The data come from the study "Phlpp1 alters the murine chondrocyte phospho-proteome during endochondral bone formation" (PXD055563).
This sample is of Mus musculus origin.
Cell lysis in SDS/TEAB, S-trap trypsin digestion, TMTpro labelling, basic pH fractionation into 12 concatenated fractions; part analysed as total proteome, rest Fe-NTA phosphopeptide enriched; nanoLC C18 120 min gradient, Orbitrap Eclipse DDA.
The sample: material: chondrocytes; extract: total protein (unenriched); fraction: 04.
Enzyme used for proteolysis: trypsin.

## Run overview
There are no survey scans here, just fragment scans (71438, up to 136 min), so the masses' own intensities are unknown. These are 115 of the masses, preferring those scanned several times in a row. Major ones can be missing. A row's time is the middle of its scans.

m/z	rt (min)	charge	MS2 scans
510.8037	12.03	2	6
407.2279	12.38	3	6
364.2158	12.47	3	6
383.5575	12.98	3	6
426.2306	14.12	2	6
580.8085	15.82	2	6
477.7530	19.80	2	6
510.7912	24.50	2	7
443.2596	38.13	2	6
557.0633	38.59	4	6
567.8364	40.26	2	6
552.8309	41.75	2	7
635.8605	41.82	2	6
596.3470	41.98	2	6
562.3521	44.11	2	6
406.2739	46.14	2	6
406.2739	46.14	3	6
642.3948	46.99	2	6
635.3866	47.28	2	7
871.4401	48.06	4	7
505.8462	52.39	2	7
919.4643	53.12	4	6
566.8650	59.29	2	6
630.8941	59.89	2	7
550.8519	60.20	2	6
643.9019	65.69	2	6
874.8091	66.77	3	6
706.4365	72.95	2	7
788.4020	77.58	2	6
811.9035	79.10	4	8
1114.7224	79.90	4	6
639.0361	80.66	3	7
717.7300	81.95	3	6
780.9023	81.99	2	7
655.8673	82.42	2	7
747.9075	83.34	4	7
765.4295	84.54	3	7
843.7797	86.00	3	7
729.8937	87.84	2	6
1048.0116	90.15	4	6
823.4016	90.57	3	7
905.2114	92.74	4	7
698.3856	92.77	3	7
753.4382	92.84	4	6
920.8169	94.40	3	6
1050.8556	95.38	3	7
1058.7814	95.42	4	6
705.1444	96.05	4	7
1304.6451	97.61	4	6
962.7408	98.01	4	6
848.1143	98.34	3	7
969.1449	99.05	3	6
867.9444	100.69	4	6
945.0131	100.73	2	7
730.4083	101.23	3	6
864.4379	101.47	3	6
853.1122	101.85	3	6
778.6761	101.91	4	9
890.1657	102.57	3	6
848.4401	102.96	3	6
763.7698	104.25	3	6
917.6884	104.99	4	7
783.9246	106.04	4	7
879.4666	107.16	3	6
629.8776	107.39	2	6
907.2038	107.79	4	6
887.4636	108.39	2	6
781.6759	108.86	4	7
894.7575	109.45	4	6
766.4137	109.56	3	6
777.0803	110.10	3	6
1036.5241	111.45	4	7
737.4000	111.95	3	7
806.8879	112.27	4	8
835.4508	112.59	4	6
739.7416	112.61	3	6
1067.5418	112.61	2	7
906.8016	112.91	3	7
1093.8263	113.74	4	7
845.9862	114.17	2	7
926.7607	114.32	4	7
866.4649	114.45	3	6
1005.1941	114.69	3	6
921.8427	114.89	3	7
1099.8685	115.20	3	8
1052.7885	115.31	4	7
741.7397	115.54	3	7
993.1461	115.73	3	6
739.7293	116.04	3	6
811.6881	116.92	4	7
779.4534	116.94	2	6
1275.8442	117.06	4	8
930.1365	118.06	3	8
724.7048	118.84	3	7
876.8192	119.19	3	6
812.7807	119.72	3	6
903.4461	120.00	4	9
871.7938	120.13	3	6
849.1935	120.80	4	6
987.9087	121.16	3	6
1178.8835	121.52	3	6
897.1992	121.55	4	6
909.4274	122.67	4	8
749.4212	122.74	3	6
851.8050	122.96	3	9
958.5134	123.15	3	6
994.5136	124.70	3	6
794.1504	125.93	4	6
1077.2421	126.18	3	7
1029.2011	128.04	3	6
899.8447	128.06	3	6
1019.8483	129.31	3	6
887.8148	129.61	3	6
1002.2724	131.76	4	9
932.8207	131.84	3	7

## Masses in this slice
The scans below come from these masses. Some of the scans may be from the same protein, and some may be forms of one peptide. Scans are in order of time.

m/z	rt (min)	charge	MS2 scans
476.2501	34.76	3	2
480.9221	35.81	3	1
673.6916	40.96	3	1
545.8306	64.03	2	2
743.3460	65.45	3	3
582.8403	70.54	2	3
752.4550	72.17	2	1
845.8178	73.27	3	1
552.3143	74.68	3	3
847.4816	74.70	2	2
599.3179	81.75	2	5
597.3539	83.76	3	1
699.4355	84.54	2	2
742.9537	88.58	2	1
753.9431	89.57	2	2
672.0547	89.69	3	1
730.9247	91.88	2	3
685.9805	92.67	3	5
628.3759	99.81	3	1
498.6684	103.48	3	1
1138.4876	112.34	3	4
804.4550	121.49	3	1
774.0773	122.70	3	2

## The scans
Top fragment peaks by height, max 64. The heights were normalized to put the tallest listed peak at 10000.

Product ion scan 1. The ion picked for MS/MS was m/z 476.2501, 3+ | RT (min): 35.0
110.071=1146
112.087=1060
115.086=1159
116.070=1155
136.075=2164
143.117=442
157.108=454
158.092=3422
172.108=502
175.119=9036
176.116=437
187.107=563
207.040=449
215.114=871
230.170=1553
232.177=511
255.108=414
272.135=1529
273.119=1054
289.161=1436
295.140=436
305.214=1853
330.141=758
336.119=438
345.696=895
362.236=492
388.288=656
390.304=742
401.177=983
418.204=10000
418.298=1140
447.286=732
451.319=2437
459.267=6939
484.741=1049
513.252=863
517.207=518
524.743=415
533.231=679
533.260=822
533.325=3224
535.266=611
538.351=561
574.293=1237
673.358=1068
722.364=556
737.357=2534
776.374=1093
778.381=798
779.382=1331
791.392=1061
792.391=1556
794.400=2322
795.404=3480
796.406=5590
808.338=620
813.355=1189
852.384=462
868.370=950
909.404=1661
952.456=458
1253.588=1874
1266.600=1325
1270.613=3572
Leading candidate: [+304.2071]-GRGDYDGIGGR
Match confidence: 0.99
Also possible: none found
From: ATP-dependent RNA helicase DDX3X (Ddx3x, Q62167)
Matched peaks: [(112.087, "immonium R-NH3"), (136.075, "immonium Y"), (157.108, "y1-H2O"), (158.092, "y1-NH3"), (175.119, "y1"), (215.114, "y2-NH3"), (272.135, "y3-NH3"), (289.161, "y3"), (305.214, "whole tag"), (336.119, "int. GDY"), (345.696, "b4++"), (362.236, "b1"), (459.267, "y5"), (484.741, "b6++"), (513.252, "b7++"), (524.743, "y10-NH3++"), (533.260, "y10++"), (574.293, "y6"), (673.358, "b4-NH3"), (737.357, "y7"), (852.384, "y8"), (909.404, "y9")]

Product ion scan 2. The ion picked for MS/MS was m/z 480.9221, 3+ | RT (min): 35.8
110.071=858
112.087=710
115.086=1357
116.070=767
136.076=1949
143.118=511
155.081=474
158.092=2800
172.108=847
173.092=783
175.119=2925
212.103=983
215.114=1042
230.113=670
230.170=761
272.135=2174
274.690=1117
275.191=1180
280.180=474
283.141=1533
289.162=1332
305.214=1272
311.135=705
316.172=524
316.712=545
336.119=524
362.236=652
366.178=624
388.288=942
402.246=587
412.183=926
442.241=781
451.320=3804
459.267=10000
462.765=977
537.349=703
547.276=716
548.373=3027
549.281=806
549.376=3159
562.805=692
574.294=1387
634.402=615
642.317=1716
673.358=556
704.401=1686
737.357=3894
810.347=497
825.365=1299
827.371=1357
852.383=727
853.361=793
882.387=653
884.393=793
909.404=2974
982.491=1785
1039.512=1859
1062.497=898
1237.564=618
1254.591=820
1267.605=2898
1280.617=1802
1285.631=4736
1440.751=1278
Against scan 1, this peptide measures about 14.02 Da heavier. Recurring here: that scan's b1, y1, y3, y5, y6, y7, y8 and y9.
Leading candidate: [+304.2071]-GR[+14.0157]GDYDGIGGR
Match confidence: 0.85
Also possible: none found
From: ATP-dependent RNA helicase DDX3X (Ddx3x, Q62167)
Matched peaks: [(112.087, "immonium R-NH3"), (136.076, "immonium Y"), (158.092, "y1-NH3"), (175.119, "y1"), (215.114, "y2-NH3"), (272.135, "y3-NH3"), (289.162, "y3"), (305.214, "whole tag"), (336.119, "int. GDY"), (362.236, "b1"), (402.246, "y4"), (442.241, "y5-NH3"), (459.267, "y5"), (574.294, "y6"), (704.401, "b4"), (737.357, "y7"), (852.383, "y8"), (909.404, "y9"), (982.491, "b6"), (1039.512, "b7"), (1062.497, "y10-NH3"), (1440.751, "p")]

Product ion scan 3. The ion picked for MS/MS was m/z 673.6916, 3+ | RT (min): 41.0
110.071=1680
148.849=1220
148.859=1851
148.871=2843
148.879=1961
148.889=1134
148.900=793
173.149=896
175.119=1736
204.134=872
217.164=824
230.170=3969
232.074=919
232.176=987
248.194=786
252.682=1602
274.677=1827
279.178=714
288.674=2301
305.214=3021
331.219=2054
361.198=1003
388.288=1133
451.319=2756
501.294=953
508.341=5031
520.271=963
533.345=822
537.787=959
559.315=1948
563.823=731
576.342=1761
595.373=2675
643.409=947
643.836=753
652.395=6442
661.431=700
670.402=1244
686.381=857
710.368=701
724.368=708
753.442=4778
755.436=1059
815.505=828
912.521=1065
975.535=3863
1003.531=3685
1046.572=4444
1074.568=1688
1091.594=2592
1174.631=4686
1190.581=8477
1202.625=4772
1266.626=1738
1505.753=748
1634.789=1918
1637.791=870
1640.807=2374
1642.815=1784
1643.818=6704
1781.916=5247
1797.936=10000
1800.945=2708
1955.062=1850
Leading candidate: [+304.2071]-RDLM[+15.9949]AC[+57.0215]AQTGSGK[+304.2071]
Match confidence: 0.99
Also possible: none found
From: ATP-dependent RNA helicase DDX3X (Ddx3x, Q62167) (or a close relative)
Matched peaks: [(288.674, "b2++"), (305.214, "whole tag"), (451.319, "y1"), (508.341, "y2"), (559.315, "b2-NH3"), (576.342, "b2"), (595.373, "y3"), (652.395, "y4"), (661.431, "a3"), (753.442, "y5"), (1003.531, "b6-CH4SO"), (1074.568, "b7-CH4SO"), (1202.625, "b8-CH4SO"), (1266.626, "b8")]

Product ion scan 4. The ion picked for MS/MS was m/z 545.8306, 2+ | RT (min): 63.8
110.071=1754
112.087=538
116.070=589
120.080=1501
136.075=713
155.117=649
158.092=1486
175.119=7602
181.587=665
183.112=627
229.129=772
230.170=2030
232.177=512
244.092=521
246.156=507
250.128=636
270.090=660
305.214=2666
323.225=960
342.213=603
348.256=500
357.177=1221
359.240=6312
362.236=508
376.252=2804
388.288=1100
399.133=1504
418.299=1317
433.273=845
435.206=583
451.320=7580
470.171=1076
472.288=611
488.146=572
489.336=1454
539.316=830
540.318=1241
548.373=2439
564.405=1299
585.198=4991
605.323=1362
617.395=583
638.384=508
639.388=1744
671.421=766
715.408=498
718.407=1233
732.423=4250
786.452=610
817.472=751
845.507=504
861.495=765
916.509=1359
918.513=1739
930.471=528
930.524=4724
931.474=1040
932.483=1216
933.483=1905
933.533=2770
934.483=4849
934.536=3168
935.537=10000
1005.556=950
Leading candidate: [+304.2071]-ALQDLAR
Match confidence: 0.98
Also possible: none found
From: Uncharacterized protein KIAA2013 (Kiaa2013, Q91X21) (or a close relative)
Matched peaks: [(112.087, "immonium R-NH3"), (158.092, "y1-NH3"), (175.119, "y1"), (229.129, "y2-NH3"), (246.156, "y2"), (305.214, "whole tag"), (342.213, "y3-NH3"), (348.256, "a1"), (357.177, "int. LQD"), (359.240, "y3"), (376.252, "b1"), (489.336, "b2"), (617.395, "b3"), (715.408, "y6"), (732.423, "b4"), (845.507, "b5")]

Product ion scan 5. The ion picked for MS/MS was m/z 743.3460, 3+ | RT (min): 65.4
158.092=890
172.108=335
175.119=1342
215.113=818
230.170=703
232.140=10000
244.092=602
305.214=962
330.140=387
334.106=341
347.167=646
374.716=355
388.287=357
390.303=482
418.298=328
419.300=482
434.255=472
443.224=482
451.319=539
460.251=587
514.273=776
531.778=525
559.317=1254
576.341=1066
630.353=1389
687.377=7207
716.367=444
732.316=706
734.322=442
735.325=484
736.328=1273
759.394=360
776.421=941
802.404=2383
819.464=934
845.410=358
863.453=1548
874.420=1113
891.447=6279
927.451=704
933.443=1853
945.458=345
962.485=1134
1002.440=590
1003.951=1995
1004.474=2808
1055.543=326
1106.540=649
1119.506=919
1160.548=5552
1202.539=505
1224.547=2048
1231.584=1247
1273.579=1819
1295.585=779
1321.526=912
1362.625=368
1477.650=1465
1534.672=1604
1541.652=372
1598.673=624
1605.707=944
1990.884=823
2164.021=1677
Leading candidate: [+304.2071]-RDAEDAM[+15.9949]DAMDGAVLDGR
Match confidence: 0.99
Also possible: none found
From: Serine/arginine-rich splicing factor 2 (Srsf2, Q62093)
Matched peaks: [(158.092, "y1-NH3"), (175.119, "y1"), (215.113, "y2-NH3"), (232.140, "y2"), (244.092, "int. DGA"), (305.214, "whole tag"), (330.140, "y3-NH3"), (334.106, "int. DAM[+15.9949]"), (347.167, "y3"), (443.224, "y4-NH3"), (460.251, "y4"), (559.317, "y5"), (576.341, "b2"), (630.353, "y6"), (687.377, "y7"), (759.394, "b4-NH3"), (776.421, "b4"), (802.404, "y8"), (863.453, "a5"), (874.420, "b5-NH3"), (891.447, "b5"), (933.443, "y9"), (945.458, "b6-NH3"), (962.485, "b6"), (1004.474, "y10"), (1119.506, "y11"), (1160.548, "b8-CH4SO"), (1202.539, "y12-CH4SO"), (1224.547, "b8"), (1231.584, "b9-CH4SO"), (1273.579, "y13-CH4SO"), (1295.585, "b9"), (1362.625, "b10-CH4SO"), (1477.650, "b11-CH4SO"), (1534.672, "b12-CH4SO"), (1541.652, "b11"), (1598.673, "b12"), (1605.707, "b13-CH4SO")]

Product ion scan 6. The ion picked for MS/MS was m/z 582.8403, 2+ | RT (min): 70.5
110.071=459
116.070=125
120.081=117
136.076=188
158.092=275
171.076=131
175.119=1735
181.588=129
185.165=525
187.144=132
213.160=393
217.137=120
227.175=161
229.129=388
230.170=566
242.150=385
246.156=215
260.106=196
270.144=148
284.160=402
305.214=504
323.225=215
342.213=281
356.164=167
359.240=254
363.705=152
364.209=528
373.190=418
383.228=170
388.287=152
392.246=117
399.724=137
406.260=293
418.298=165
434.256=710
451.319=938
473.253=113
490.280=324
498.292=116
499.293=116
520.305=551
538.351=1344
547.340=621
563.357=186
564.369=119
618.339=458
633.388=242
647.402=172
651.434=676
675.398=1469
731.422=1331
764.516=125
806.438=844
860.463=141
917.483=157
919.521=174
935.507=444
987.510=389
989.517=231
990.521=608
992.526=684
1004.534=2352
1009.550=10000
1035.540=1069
Leading candidate: [+304.2071]-EIQMLAR
Match confidence: 0.99
Also possible: none found
From: ATP-dependent RNA helicase DDX3X (Ddx3x, Q62167) (or a close relative)
Matched peaks: [(158.092, "y1-NH3"), (175.119, "y1"), (229.129, "y2-NH3"), (246.156, "y2"), (305.214, "whole tag"), (342.213, "y3-NH3"), (359.240, "y3"), (373.190, "int. IQM"), (406.260, "a1"), (434.256, "b1"), (473.253, "y4-NH3"), (490.280, "y4"), (547.340, "b2"), (618.339, "y5"), (647.402, "a3"), (675.398, "b3"), (731.422, "y6"), (806.438, "b4"), (919.521, "b5")]

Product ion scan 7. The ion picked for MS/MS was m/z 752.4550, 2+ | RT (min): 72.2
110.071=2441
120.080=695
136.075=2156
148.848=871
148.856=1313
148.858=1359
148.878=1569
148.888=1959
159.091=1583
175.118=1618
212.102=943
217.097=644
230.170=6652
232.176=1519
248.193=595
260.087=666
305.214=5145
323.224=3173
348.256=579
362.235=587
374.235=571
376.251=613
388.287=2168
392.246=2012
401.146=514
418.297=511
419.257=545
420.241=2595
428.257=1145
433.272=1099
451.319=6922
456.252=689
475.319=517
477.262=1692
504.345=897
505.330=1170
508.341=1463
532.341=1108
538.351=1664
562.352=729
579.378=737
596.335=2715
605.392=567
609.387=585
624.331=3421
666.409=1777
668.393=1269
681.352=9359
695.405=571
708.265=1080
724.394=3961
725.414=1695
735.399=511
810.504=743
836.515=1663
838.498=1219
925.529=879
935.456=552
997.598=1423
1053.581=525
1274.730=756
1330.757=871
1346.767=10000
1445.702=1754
Leading candidate: [+304.2071]-SLYGISQK[+304.2071]
Match confidence: 0.99
Also possible: none found
From: Peroxisomal acyl-coenzyme A oxidase 1 (Acox1, Q9R0H0)
Matched peaks: [(136.075, "immonium Y"), (305.214, "whole tag"), (392.246, "b1"), (451.319, "y1"), (505.330, "b2"), (562.352, "y2-NH3"), (579.378, "y2"), (666.409, "y3"), (668.393, "b3"), (725.414, "b4"), (810.504, "a5"), (836.515, "y5"), (838.498, "b5"), (925.529, "b6"), (1053.581, "b7")]

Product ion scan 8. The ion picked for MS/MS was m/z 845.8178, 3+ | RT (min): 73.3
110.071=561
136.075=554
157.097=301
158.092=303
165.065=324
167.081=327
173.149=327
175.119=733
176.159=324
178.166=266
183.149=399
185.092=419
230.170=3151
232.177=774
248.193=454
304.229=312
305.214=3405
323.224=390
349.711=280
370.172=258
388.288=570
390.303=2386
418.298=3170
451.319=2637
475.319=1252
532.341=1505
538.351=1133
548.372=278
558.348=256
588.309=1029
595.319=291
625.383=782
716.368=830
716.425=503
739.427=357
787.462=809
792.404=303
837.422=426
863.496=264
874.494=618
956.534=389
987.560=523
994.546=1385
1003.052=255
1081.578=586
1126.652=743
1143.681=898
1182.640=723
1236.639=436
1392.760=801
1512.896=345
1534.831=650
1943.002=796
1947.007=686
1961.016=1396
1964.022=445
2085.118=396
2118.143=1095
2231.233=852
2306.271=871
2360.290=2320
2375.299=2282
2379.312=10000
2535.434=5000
Leading candidate: [+304.2071]-LGGPSASLRPLTSPSANSSK[+304.2071]
Match confidence: 0.99
Also possible: none found
From: Tether containing UBX domain for GLUT4 (Aspscr1, Q8VBT9)
Matched peaks: [(305.214, "whole tag"), (370.172, "int. PSAN"), (390.303, "a1"), (418.298, "b1"), (451.319, "y1"), (475.319, "b2"), (532.341, "b3"), (538.351, "y2"), (625.383, "y3"), (716.425, "b5"), (739.427, "y4"), (787.462, "b6"), (863.496, "b15++"), (874.494, "b7"), (994.546, "y7"), (1081.578, "y8"), (1126.652, "b9-NH3"), (1143.681, "b9"), (1392.760, "y11"), (2085.118, "b19"), (2118.143, "y19"), (2535.434, "p")]

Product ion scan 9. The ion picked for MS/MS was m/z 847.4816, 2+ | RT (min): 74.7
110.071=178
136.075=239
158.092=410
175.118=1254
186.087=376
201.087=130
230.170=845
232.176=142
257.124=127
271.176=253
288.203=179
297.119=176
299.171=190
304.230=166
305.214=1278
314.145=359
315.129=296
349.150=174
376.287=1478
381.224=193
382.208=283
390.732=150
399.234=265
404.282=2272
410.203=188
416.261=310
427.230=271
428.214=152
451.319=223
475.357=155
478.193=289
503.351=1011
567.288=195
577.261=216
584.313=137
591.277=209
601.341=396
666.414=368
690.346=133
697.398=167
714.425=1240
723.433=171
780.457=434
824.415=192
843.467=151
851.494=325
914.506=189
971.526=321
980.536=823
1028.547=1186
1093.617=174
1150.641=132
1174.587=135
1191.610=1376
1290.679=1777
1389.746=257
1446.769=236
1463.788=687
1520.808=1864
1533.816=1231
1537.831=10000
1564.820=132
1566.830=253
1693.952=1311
Leading candidate: [+304.2071]-VVYGGAEIGQQIR
Match confidence: 0.99
Also possible: none found
From: ATP-dependent RNA helicase DDX3X (Ddx3x, Q62167)
Matched peaks: [(136.075, "immonium Y"), (158.092, "y1-NH3"), (175.118, "y1"), (186.087, "int. GQ"), (201.087, "int. AE"), (257.124, "int. QQ"), (271.176, "y2-NH3"), (288.203, "y2"), (299.171, "int. IGQ"), (305.214, "whole tag"), (314.145, "int. GQQ"), (315.129, "int. GGAE"), (349.150, "int. YGGA"), (376.287, "a1"), (399.234, "y3-NH3"), (404.282, "b1"), (416.261, "y3"), (427.230, "int. IGQQ"), (428.214, "int. EIGQ"), (475.357, "a2"), (503.351, "b2"), (584.313, "y5-NH3"), (601.341, "y5"), (666.414, "b3"), (697.398, "y6-NH3"), (714.425, "y6"), (723.433, "b4"), (780.457, "b5"), (843.467, "y7"), (851.494, "b6"), (914.506, "y8"), (971.526, "y9"), (980.536, "b7"), (1028.547, "y10"), (1093.617, "b8"), (1150.641, "b9"), (1174.587, "y11-NH3"), (1191.610, "y11"), (1290.679, "y12"), (1693.952, "p")]

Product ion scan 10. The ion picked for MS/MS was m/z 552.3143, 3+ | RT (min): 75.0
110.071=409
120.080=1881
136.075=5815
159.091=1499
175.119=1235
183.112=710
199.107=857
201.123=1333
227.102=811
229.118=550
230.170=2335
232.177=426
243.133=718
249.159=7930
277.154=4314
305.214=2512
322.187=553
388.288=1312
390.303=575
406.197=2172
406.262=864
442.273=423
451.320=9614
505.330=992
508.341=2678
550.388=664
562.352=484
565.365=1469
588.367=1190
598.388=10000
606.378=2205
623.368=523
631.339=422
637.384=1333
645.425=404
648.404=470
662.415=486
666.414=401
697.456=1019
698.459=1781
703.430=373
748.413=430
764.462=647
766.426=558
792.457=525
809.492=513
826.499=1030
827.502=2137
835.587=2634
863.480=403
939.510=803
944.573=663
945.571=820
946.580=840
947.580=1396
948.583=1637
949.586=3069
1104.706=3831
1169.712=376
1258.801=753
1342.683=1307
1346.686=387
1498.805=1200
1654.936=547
Leading candidate: [+304.2071]-TVTWPEEGK[+304.2071]
Match confidence: 0.99
Also possible: none found
From: Serine/threonine-protein phosphatase 1 regulatory subunit 10 (Ppp1r10, Q80W00)
Matched peaks: [(159.091, "immonium W"), (305.214, "whole tag"), (406.262, "b1"), (451.320, "y1"), (505.330, "b2"), (508.341, "y2"), (588.367, "b3-H2O"), (606.378, "b3"), (637.384, "y3"), (748.413, "y4-H2O"), (764.462, "a4"), (766.426, "y4"), (792.457, "b4"), (863.480, "y5"), (1654.936, "p")]

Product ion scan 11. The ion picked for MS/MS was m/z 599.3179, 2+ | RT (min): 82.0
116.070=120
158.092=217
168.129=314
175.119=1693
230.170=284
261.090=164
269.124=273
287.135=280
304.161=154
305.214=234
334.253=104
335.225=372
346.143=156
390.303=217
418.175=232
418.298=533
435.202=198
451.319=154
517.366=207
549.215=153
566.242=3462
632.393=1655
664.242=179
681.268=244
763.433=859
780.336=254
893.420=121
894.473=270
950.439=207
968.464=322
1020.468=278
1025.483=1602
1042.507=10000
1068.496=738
Leading candidate: [+304.2071]-LVDMMER
Match confidence: 0.99
Also possible: none found
From: ATP-dependent RNA helicase DDX3X (Ddx3x, Q62167) (or a close relative)
Matched peaks: [(158.092, "y1-NH3"), (175.119, "y1"), (261.090, "int. ME"), (287.135, "y2-NH3"), (304.161, "y2"), (305.214, "whole tag"), (346.143, "int. VDM"), (390.303, "a1"), (418.175, "y3-NH3"), (418.298, "b1"), (435.202, "y3"), (517.366, "b2"), (549.215, "y4-NH3"), (566.242, "y4"), (632.393, "b3"), (664.242, "y5-NH3"), (681.268, "y5"), (763.433, "b4"), (780.336, "y6"), (894.473, "b5")]

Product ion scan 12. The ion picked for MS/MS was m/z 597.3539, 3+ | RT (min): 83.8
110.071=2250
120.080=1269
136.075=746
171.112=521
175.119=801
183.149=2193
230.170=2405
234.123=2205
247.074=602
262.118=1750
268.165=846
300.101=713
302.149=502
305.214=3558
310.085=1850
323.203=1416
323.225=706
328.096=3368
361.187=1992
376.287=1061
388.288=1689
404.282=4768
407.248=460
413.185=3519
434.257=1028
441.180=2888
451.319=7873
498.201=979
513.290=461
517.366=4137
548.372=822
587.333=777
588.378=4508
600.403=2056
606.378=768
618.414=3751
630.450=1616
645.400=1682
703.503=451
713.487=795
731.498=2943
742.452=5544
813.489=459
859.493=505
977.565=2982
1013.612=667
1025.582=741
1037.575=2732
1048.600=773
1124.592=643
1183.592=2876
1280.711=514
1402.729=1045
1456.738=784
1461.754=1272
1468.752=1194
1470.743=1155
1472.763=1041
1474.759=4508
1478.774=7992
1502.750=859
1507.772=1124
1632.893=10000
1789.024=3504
Leading candidate: [+304.2071]-VITLMDAPGHK[+304.2071]
Match confidence: 0.99
Also possible: none found
From: HBS1-like protein (Hbs1l, Q69ZS7)
Matched peaks: [(110.071, "immonium H"), (305.214, "whole tag"), (323.203, "y3++"), (376.287, "a1"), (404.282, "b1"), (407.248, "y5++"), (451.319, "y1"), (517.366, "b2"), (588.378, "y2"), (600.403, "b3-H2O"), (618.414, "b3"), (645.400, "y3"), (703.503, "a4"), (713.487, "b4-H2O"), (731.498, "b4"), (742.452, "y4"), (813.489, "y5"), (977.565, "b6"), (1048.600, "b7")]

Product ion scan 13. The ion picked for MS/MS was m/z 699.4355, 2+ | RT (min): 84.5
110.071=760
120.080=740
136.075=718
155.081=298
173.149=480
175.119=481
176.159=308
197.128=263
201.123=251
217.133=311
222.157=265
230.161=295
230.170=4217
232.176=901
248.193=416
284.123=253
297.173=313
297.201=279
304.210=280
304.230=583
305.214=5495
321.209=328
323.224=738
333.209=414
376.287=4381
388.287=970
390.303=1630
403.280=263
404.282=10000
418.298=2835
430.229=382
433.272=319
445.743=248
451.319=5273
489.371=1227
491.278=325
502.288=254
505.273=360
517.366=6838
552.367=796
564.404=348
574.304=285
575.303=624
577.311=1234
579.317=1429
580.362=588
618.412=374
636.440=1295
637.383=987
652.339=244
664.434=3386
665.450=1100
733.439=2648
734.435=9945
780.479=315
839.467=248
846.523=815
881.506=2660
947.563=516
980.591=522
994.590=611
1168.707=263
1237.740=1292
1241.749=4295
Leading candidate: [+304.2071]-VIFPGEK[+304.2071]
Match confidence: 0.99
Also possible: none found
From: Cytoplasmic tRNA 2-thiolation protein 2 (Ctu2, Q3U308)
Matched peaks: [(120.080, "immonium F"), (155.081, "int. PG"), (284.123, "int. PGE"), (305.214, "whole tag"), (376.287, "a1"), (404.282, "b1"), (451.319, "y1"), (489.371, "a2"), (517.366, "b2"), (580.362, "y2"), (636.440, "a3"), (637.383, "y3"), (664.434, "b3"), (734.435, "y4"), (881.506, "y5"), (994.590, "y6")]

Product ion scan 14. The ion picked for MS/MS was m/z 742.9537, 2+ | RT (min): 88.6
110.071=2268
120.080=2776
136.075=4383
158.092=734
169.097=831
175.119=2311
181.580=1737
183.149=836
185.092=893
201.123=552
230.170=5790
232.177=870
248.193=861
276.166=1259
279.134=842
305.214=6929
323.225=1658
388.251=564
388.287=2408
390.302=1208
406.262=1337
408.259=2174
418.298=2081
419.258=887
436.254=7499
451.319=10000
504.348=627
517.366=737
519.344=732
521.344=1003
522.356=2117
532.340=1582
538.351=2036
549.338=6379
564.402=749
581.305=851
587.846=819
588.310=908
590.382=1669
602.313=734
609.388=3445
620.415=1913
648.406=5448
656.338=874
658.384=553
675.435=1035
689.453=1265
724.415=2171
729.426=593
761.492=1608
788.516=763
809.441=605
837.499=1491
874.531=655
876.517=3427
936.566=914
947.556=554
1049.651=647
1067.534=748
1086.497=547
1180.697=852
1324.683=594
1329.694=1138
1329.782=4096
Leading candidate: [+304.2071]-MLVIDASK[+304.2071]
Match confidence: 0.99
Also possible: none found
From: Mitogen-activated protein kinase 8 (Mapk8, Q91Y86)
Matched peaks: [(305.214, "whole tag"), (408.259, "a1"), (436.254, "b1"), (451.319, "y1"), (521.344, "a2"), (538.351, "y2"), (549.338, "b2"), (609.388, "y3"), (620.415, "a3"), (648.406, "b3"), (724.415, "y4"), (761.492, "b4"), (837.499, "y5"), (876.517, "b5"), (936.566, "y6"), (947.556, "b6"), (1049.651, "y7")]

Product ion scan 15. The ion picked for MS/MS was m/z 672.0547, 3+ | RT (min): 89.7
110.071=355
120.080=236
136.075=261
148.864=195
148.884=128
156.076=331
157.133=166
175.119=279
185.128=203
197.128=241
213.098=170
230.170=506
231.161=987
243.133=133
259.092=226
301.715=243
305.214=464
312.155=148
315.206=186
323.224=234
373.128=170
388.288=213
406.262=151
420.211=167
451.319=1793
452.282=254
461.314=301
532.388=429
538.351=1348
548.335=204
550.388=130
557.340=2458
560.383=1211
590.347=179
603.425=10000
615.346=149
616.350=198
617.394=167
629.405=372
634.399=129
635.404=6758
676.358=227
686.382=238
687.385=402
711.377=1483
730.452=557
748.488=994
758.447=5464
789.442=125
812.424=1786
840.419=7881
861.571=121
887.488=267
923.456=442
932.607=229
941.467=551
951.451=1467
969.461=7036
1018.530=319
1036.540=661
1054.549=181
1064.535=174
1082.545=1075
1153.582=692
Leading candidate: [+304.2071]-RVC[+47.9847]EEIAIIPSK[+304.2071]
Match confidence: 0.90
Also possible: none found
From: Small ribosomal subunit protein eS17 (Rps17, P63276)
Matched peaks: [(157.133, "int. IA-CO"), (185.128, "int. IA"), (231.161, "b1++"), (243.133, "int. EI"), (259.092, "int. EE"), (305.214, "whole tag"), (451.319, "y1"), (461.314, "b1"), (532.388, "a2"), (538.351, "y2"), (560.383, "b2"), (617.394, "y3-H2O"), (635.404, "y3"), (711.377, "b3"), (748.488, "y4"), (812.424, "a4"), (840.419, "b4"), (861.571, "y5"), (932.607, "y6"), (941.467, "a5"), (951.451, "b5-H2O"), (969.461, "b5"), (1054.549, "a6"), (1064.535, "b6-H2O"), (1082.545, "b6"), (1153.582, "b7")]

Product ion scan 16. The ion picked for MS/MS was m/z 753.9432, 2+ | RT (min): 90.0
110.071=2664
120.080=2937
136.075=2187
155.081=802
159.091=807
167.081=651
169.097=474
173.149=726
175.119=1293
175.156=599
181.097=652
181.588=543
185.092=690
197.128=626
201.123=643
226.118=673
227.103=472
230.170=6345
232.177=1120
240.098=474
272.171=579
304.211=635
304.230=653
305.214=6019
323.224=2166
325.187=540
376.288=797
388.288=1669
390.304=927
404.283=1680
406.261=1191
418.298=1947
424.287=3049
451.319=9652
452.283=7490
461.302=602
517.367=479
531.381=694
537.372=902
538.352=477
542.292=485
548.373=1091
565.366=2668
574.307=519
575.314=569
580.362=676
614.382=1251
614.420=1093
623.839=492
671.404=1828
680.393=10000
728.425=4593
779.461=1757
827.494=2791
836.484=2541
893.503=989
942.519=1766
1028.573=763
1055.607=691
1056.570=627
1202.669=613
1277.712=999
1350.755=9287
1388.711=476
Leading candidate: [+304.2071]-FIDVGGYK[+304.2071]
Match confidence: 0.99
Also possible: none found
From: Serine/threonine-protein phosphatase 1 regulatory subunit 10 (Ppp1r10, Q80W00)
Matched peaks: [(120.080, "immonium F"), (136.075, "immonium Y"), (305.214, "whole tag"), (424.287, "a1"), (451.319, "y1"), (452.283, "b1"), (537.372, "a2"), (565.366, "b2"), (614.382, "y2"), (671.404, "y3"), (680.393, "b3"), (728.425, "y4"), (779.461, "b4"), (827.494, "y5"), (836.484, "b5"), (893.503, "b6"), (942.519, "y6"), (1028.573, "a7"), (1055.607, "y7"), (1056.570, "b7")]

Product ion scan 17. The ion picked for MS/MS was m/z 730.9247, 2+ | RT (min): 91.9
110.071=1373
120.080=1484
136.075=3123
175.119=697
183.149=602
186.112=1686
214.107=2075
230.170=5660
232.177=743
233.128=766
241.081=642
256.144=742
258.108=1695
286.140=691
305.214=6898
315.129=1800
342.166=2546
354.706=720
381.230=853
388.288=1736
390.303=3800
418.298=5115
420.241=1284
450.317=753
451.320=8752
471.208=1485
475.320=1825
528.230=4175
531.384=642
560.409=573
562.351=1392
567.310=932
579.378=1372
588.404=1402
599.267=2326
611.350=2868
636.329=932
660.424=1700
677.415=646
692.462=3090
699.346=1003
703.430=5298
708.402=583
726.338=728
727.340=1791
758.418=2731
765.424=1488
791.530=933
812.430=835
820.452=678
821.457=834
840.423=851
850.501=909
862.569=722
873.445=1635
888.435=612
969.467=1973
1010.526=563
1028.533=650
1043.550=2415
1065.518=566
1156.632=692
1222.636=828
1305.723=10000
Leading candidate: [+304.2071]-IGLDFC[+57.0215]K[+304.2071]
Match confidence: 0.99
Also possible: none found
From: ATP-dependent RNA helicase DDX3X (Ddx3x, Q62167) (or a close relative)
Matched peaks: [(120.080, "immonium F"), (286.140, "int. GLD"), (305.214, "whole tag"), (390.303, "a1"), (418.298, "b1"), (451.320, "y1"), (475.320, "b2"), (560.409, "a3"), (588.404, "b3"), (611.350, "y2"), (703.430, "b4"), (758.418, "y3"), (850.501, "b5"), (873.445, "y4"), (1010.526, "b6"), (1043.550, "y6")]

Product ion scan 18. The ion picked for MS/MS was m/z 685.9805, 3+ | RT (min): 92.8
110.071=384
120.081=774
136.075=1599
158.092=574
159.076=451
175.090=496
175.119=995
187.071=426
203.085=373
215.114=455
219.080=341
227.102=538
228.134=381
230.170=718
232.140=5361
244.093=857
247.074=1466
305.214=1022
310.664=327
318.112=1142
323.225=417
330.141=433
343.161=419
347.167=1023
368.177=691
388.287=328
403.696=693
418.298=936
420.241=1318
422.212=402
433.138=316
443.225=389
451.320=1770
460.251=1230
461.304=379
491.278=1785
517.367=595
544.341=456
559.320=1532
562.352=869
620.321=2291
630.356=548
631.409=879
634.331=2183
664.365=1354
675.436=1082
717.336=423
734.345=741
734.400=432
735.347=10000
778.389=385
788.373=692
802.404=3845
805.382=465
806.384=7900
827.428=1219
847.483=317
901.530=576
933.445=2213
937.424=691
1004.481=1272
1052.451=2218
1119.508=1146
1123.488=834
Against scan 5, the neutral mass is about 172.10 Da lighter. Shared peaks include that scan's y3, y4, y5, y6, y8, y9, y10 and y11. Shifted by that mass: scan 5's b8 to 1052.451 (b7 here), b9 to 1123.488 (b8 here).
Leading candidate: [+304.2071]-DAEDAMDAMDGAVLDGR
Match confidence: 0.99
Also possible: none found
From: Serine/arginine-rich splicing factor 2 (Srsf2, Q62093)
Matched peaks: [(158.092, "y1-NH3"), (159.076, "int. DA-CO"), (175.090, "int. AM-CO"), (175.119, "y1"), (187.071, "int. DA"), (203.085, "int. AM"), (215.114, "y2-NH3"), (219.080, "int. MD-CO"), (228.134, "int. GAV"), (232.140, "y2"), (244.093, "int. DGA"), (247.074, "int. MD"), (305.214, "whole tag"), (318.112, "int. DAM"), (330.141, "y3-NH3"), (343.161, "int. DGAV"), (347.167, "y3"), (420.241, "b1"), (433.138, "int. DAMD"), (443.225, "y4-NH3"), (460.251, "y4"), (491.278, "b2"), (559.320, "y5"), (620.321, "b3"), (630.356, "y6"), (717.336, "b4-H2O"), (735.347, "b4"), (778.389, "a5"), (788.373, "b5-H2O"), (802.404, "y8"), (806.384, "b5"), (933.445, "y9"), (937.424, "b6"), (1004.481, "y10"), (1052.451, "b7"), (1119.508, "y11"), (1123.488, "b8")]

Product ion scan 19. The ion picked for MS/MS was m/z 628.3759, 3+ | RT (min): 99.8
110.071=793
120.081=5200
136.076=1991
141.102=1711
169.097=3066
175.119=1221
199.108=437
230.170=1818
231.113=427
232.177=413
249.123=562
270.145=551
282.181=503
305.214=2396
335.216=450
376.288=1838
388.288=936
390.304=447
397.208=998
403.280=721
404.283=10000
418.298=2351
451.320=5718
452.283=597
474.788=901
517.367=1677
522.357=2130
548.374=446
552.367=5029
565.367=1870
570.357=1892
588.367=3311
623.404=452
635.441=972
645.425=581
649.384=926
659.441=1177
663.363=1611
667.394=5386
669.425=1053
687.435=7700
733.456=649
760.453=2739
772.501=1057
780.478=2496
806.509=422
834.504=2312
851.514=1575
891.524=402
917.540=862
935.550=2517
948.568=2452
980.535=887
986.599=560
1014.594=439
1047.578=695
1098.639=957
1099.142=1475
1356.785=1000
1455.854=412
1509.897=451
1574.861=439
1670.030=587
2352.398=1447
Leading candidate: [+304.2071]-VPSVFTPAIDTK[+304.2071]
Match confidence: 0.99
Also possible: none found
From: Cytoplasmic tRNA 2-thiolation protein 2 (Ctu2, Q3U308)
Matched peaks: [(120.081, "immonium F"), (141.102, "int. PA-CO"), (169.097, "int. PA"), (199.108, "int. TP"), (231.113, "int. FT-H2O"), (249.123, "int. FT"), (270.145, "int. TPA"), (282.181, "int. PAI"), (305.214, "whole tag"), (376.288, "a1"), (397.208, "int. PAID"), (404.283, "b1"), (451.320, "y1"), (474.788, "y6++"), (552.367, "y2"), (570.357, "b3-H2O"), (588.367, "b3"), (649.384, "y3-H2O"), (659.441, "a4"), (667.394, "y3"), (669.425, "b4-H2O"), (687.435, "b4"), (780.478, "y4"), (806.509, "a5"), (834.504, "b5"), (851.514, "y5"), (917.540, "b6-H2O"), (935.550, "b6"), (948.568, "y6"), (1014.594, "b7-H2O")]

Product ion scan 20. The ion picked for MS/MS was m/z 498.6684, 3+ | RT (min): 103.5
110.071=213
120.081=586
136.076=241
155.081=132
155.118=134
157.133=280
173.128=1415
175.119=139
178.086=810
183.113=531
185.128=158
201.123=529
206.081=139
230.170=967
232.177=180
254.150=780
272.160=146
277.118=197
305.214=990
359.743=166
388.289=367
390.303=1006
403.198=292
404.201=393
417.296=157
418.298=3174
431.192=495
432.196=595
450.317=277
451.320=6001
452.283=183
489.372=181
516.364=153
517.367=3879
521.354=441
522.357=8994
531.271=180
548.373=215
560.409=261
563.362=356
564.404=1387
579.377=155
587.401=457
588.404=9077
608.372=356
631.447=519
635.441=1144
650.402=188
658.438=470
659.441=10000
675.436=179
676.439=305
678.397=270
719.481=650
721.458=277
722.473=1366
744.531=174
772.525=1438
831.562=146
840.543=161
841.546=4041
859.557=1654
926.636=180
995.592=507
Leading candidate: [+304.2071]-IVAALSIAK[+304.2071]
Match confidence: 0.99
Also possible: none found
From: Proteoglycan 4 (Prg4, Q9JM99)
Matched peaks: [(157.133, "int. AL-CO"), (173.128, "int. LS-CO"), (183.113, "int. LS-H2O"), (185.128, "int. AL"), (201.123, "int. LS"), (254.150, "int. ALS-H2O"), (272.160, "int. ALS"), (305.214, "whole tag"), (390.303, "a1"), (418.298, "b1"), (451.320, "y1"), (489.372, "a2"), (517.367, "b2"), (522.357, "y2"), (560.409, "a3"), (588.404, "b3"), (631.447, "a4"), (635.441, "y3"), (659.441, "b4"), (722.473, "y4"), (744.531, "a5"), (772.525, "b5"), (831.562, "a6"), (841.546, "b6-H2O"), (859.557, "b6")]

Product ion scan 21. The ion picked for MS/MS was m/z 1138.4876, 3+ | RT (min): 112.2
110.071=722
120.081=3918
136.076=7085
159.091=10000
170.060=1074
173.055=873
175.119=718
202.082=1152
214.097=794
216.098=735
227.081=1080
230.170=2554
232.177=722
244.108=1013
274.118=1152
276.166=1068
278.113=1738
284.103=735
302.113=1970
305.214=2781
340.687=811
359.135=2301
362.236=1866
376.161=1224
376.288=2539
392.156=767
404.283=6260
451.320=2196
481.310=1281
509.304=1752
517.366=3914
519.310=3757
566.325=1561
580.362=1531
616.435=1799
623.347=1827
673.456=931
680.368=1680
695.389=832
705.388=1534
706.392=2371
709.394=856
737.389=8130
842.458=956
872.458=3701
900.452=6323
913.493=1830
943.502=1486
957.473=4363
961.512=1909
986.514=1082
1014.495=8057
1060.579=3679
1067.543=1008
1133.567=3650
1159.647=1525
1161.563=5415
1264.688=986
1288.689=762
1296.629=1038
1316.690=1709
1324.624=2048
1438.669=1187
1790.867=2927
Leading candidate: [+304.2071]-GFGGGGYGGFYNSDGYGGNYNSQGVDWWGN
Match confidence: 0.90
Also possible: none found
From: ATP-dependent RNA helicase DDX3X (Ddx3x, Q62167)
Matched peaks: [(120.081, "immonium F"), (136.076, "immonium Y"), (159.091, "immonium W"), (173.055, "y2-NH3"), (202.082, "int. NS"), (216.098, "int. SQ"), (244.108, "int. WG"), (274.118, "int. DW-CO"), (278.113, "int. YN"), (302.113, "int. DW"), (305.214, "whole tag"), (359.135, "y3-NH3"), (362.236, "b1"), (376.161, "y3"), (392.156, "int. NYN"), (481.310, "a2"), (509.304, "b2"), (566.325, "b3"), (623.347, "b4"), (680.368, "b5"), (709.394, "a6"), (737.389, "b6"), (872.458, "a7"), (900.452, "b7"), (957.473, "b8"), (1014.495, "b9"), (1133.567, "a10"), (1161.563, "b10"), (1296.629, "a11"), (1324.624, "b11"), (1438.669, "b12")]
Probable co-eluting peptide: [+304.2071]-VLVGANFEEVAFDEK[+304.2071] (2+, m/z 1138.13): y1 451.320, b2 517.366, y2 580.362, b3 616.435, b4 673.456, y3 695.389, y4 842.458, y5 913.493

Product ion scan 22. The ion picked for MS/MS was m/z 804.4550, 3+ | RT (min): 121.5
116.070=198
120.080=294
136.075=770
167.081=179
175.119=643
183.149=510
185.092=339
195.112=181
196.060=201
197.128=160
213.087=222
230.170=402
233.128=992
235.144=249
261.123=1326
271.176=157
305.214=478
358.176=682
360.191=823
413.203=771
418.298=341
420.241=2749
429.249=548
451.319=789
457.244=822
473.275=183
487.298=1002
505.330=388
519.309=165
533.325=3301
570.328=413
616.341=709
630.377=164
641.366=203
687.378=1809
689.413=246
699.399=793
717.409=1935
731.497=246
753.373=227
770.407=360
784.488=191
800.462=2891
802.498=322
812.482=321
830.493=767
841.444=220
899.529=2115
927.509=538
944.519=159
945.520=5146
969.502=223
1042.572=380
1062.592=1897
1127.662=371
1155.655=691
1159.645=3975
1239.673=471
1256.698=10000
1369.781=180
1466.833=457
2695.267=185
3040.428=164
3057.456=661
Leading candidate: [+304.2071]-DLPSLDPLPPYVLAEAQLR
Match confidence: 0.99
Also possible: none found
From: Cytoplasmic tRNA 2-thiolation protein 2 (Ctu2, Q3U308)
Matched peaks: [(136.075, "immonium Y"), (167.081, "int. PS-H2O"), (175.119, "y1"), (185.092, "int. PS"), (195.112, "int. PP"), (213.087, "int. DP"), (233.128, "int. PY-CO"), (261.123, "int. PY"), (271.176, "y2-NH3"), (305.214, "whole tag"), (358.176, "int. PPY"), (360.191, "int. PYV"), (413.203, "int. PSLD"), (420.241, "b1"), (457.244, "int. PPYV"), (473.275, "int. PYVL"), (487.298, "y4"), (505.330, "a2"), (533.325, "b2"), (570.328, "int. PPYVL"), (616.341, "y5"), (630.377, "b3"), (641.366, "int. PPYVLA"), (687.378, "y6"), (689.413, "a4"), (699.399, "b4-H2O"), (717.409, "b4"), (800.462, "y7"), (802.498, "a5"), (812.482, "b5-H2O"), (830.493, "b5"), (899.529, "y8"), (927.509, "b6-H2O"), (945.520, "b6"), (1042.572, "b7"), (1062.592, "y9"), (1127.662, "a8"), (1155.655, "b8"), (1159.645, "y10"), (1239.673, "y11-NH3"), (1256.698, "y11"), (1369.781, "y12"), (1466.833, "y13")]

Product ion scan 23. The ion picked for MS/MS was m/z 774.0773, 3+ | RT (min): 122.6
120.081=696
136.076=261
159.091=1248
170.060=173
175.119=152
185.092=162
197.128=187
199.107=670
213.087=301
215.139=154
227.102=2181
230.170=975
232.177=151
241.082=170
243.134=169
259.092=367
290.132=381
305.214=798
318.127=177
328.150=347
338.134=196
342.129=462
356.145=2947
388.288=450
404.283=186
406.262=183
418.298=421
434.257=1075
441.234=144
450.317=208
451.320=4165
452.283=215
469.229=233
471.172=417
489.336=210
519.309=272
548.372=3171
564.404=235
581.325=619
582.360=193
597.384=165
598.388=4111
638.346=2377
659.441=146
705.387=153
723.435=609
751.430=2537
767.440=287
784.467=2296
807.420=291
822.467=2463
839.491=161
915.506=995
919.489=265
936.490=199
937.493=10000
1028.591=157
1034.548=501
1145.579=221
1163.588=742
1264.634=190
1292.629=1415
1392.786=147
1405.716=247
Leading candidate: [+304.2071]-EFGIADPEEIMWFK[+304.2071]
Match confidence: 0.99
Also possible: none found
From: Peroxisomal acyl-coenzyme A oxidase 1 (Acox1, Q9R0H0)
Matched peaks: [(120.081, "immonium F"), (159.091, "immonium W"), (185.092, "int. DP-CO"), (199.107, "int. PE-CO"), (213.087, "int. DP"), (215.139, "int. EI-CO"), (227.102, "int. PE"), (241.082, "int. EE-H2O"), (243.134, "int. EI"), (259.092, "int. EE"), (290.132, "int. MW-CO"), (305.214, "whole tag"), (318.127, "int. MW"), (338.134, "int. PEE-H2O"), (342.129, "int. DPE"), (356.145, "int. PEE"), (406.262, "a1"), (434.257, "b1"), (451.320, "y1"), (469.229, "int. PEEI"), (471.172, "int. DPEE"), (581.325, "b2"), (598.388, "y2"), (638.346, "b3"), (723.435, "a4"), (751.430, "b4"), (767.440, "y3-NH3"), (784.467, "y3"), (822.467, "b5"), (915.506, "y4"), (919.489, "b6-H2O"), (937.493, "b6"), (1028.591, "y5"), (1034.548, "b7"), (1145.579, "b8-H2O"), (1163.588, "b8"), (1264.634, "a9"), (1292.629, "b9"), (1405.716, "b10")]

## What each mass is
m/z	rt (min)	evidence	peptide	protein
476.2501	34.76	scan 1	[+304.2071]-GRGDYDGIGGR	Ddx3x
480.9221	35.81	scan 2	[+304.2071]-GR[+14.0157]GDYDGIGGR	Ddx3x
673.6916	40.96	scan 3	[+304.2071]-RDLM[+15.9949]AC[+57.0215]AQTGSGK[+304.2071]	Ddx3x (or a close relative)
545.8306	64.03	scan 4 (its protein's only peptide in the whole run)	[+304.2071]-ALQDLAR	Kiaa2013 (or a close relative) (rests on one peptide)
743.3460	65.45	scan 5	[+304.2071]-RDAEDAM[+15.9949]DAMDGAVLDGR	Srsf2
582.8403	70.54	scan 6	[+304.2071]-EIQMLAR	Ddx3x (or a close relative)
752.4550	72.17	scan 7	[+304.2071]-SLYGISQK[+304.2071]	Acox1
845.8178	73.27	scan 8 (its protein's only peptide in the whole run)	[+304.2071]-LGGPSASLRPLTSPSANSSK[+304.2071]	Aspscr1 (rests on one peptide)
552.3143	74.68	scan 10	[+304.2071]-TVTWPEEGK[+304.2071]	Ppp1r10
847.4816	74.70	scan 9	[+304.2071]-VVYGGAEIGQQIR	Ddx3x
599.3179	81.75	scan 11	[+304.2071]-LVDMMER	Ddx3x (or a close relative)
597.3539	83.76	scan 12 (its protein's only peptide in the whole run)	[+304.2071]-VITLMDAPGHK[+304.2071]	Hbs1l (rests on one peptide)
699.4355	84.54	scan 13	[+304.2071]-VIFPGEK[+304.2071]	Ctu2
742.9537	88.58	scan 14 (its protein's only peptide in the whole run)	[+304.2071]-MLVIDASK[+304.2071]	Mapk8 (rests on one peptide)
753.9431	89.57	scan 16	[+304.2071]-FIDVGGYK[+304.2071]	Ppp1r10
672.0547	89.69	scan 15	[+304.2071]-RVC[+47.9847]EEIAIIPSK[+304.2071]	Rps17
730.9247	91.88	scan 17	[+304.2071]-IGLDFC[+57.0215]K[+304.2071]	Ddx3x (or a close relative)
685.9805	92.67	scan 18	[+304.2071]-DAEDAMDAMDGAVLDGR	Srsf2
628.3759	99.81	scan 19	[+304.2071]-VPSVFTPAIDTK[+304.2071]	Ctu2
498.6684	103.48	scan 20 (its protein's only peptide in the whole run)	[+304.2071]-IVAALSIAK[+304.2071]	Prg4 (rests on one peptide)
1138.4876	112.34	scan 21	[+304.2071]-GFGGGGYGGFYNSDGYGGNYNSQGVDWWGN	Ddx3x
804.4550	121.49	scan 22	[+304.2071]-DLPSLDPLPPYVLAEAQLR	Ctu2
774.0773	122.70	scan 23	[+304.2071]-EFGIADPEEIMWFK[+304.2071]	Acox1

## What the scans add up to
- Scans 1, 2, 3, 6, 9, 11, 17 and 21: 7 peptides of ATP-dependent RNA helicase DDX3X (Ddx3x, Q62167). These scans cover residues 100-110, 218-230, 299-311, 327-333, 336-342, 388-394 and 633-662 of its 662 residues. 4 of the peptides could also come from a close relative.
- Scans 5 and 18: 2 peptides of Serine/arginine-rich splicing factor 2 (Srsf2, Q62093). These scans cover residues 66-83 of its 221 residues.
- Scans 7 and 23: 2 peptides of Peroxisomal acyl-coenzyme A oxidase 1 (Acox1, Q9R0H0). These scans cover residues 76-89 and 563-570 of its 661 residues.
- Scans 10 and 16: 2 peptides of Serine/threonine-protein phosphatase 1 regulatory subunit 10 (Ppp1r10, Q80W00). These scans cover residues 66-73 and 398-406 of its 888 residues.
- Scans 13, 19 and 22: 3 peptides of Cytoplasmic tRNA 2-thiolation protein 2 (Ctu2, Q3U308). These scans cover residues 68-74, 330-341 and 474-492 of its 514 residues.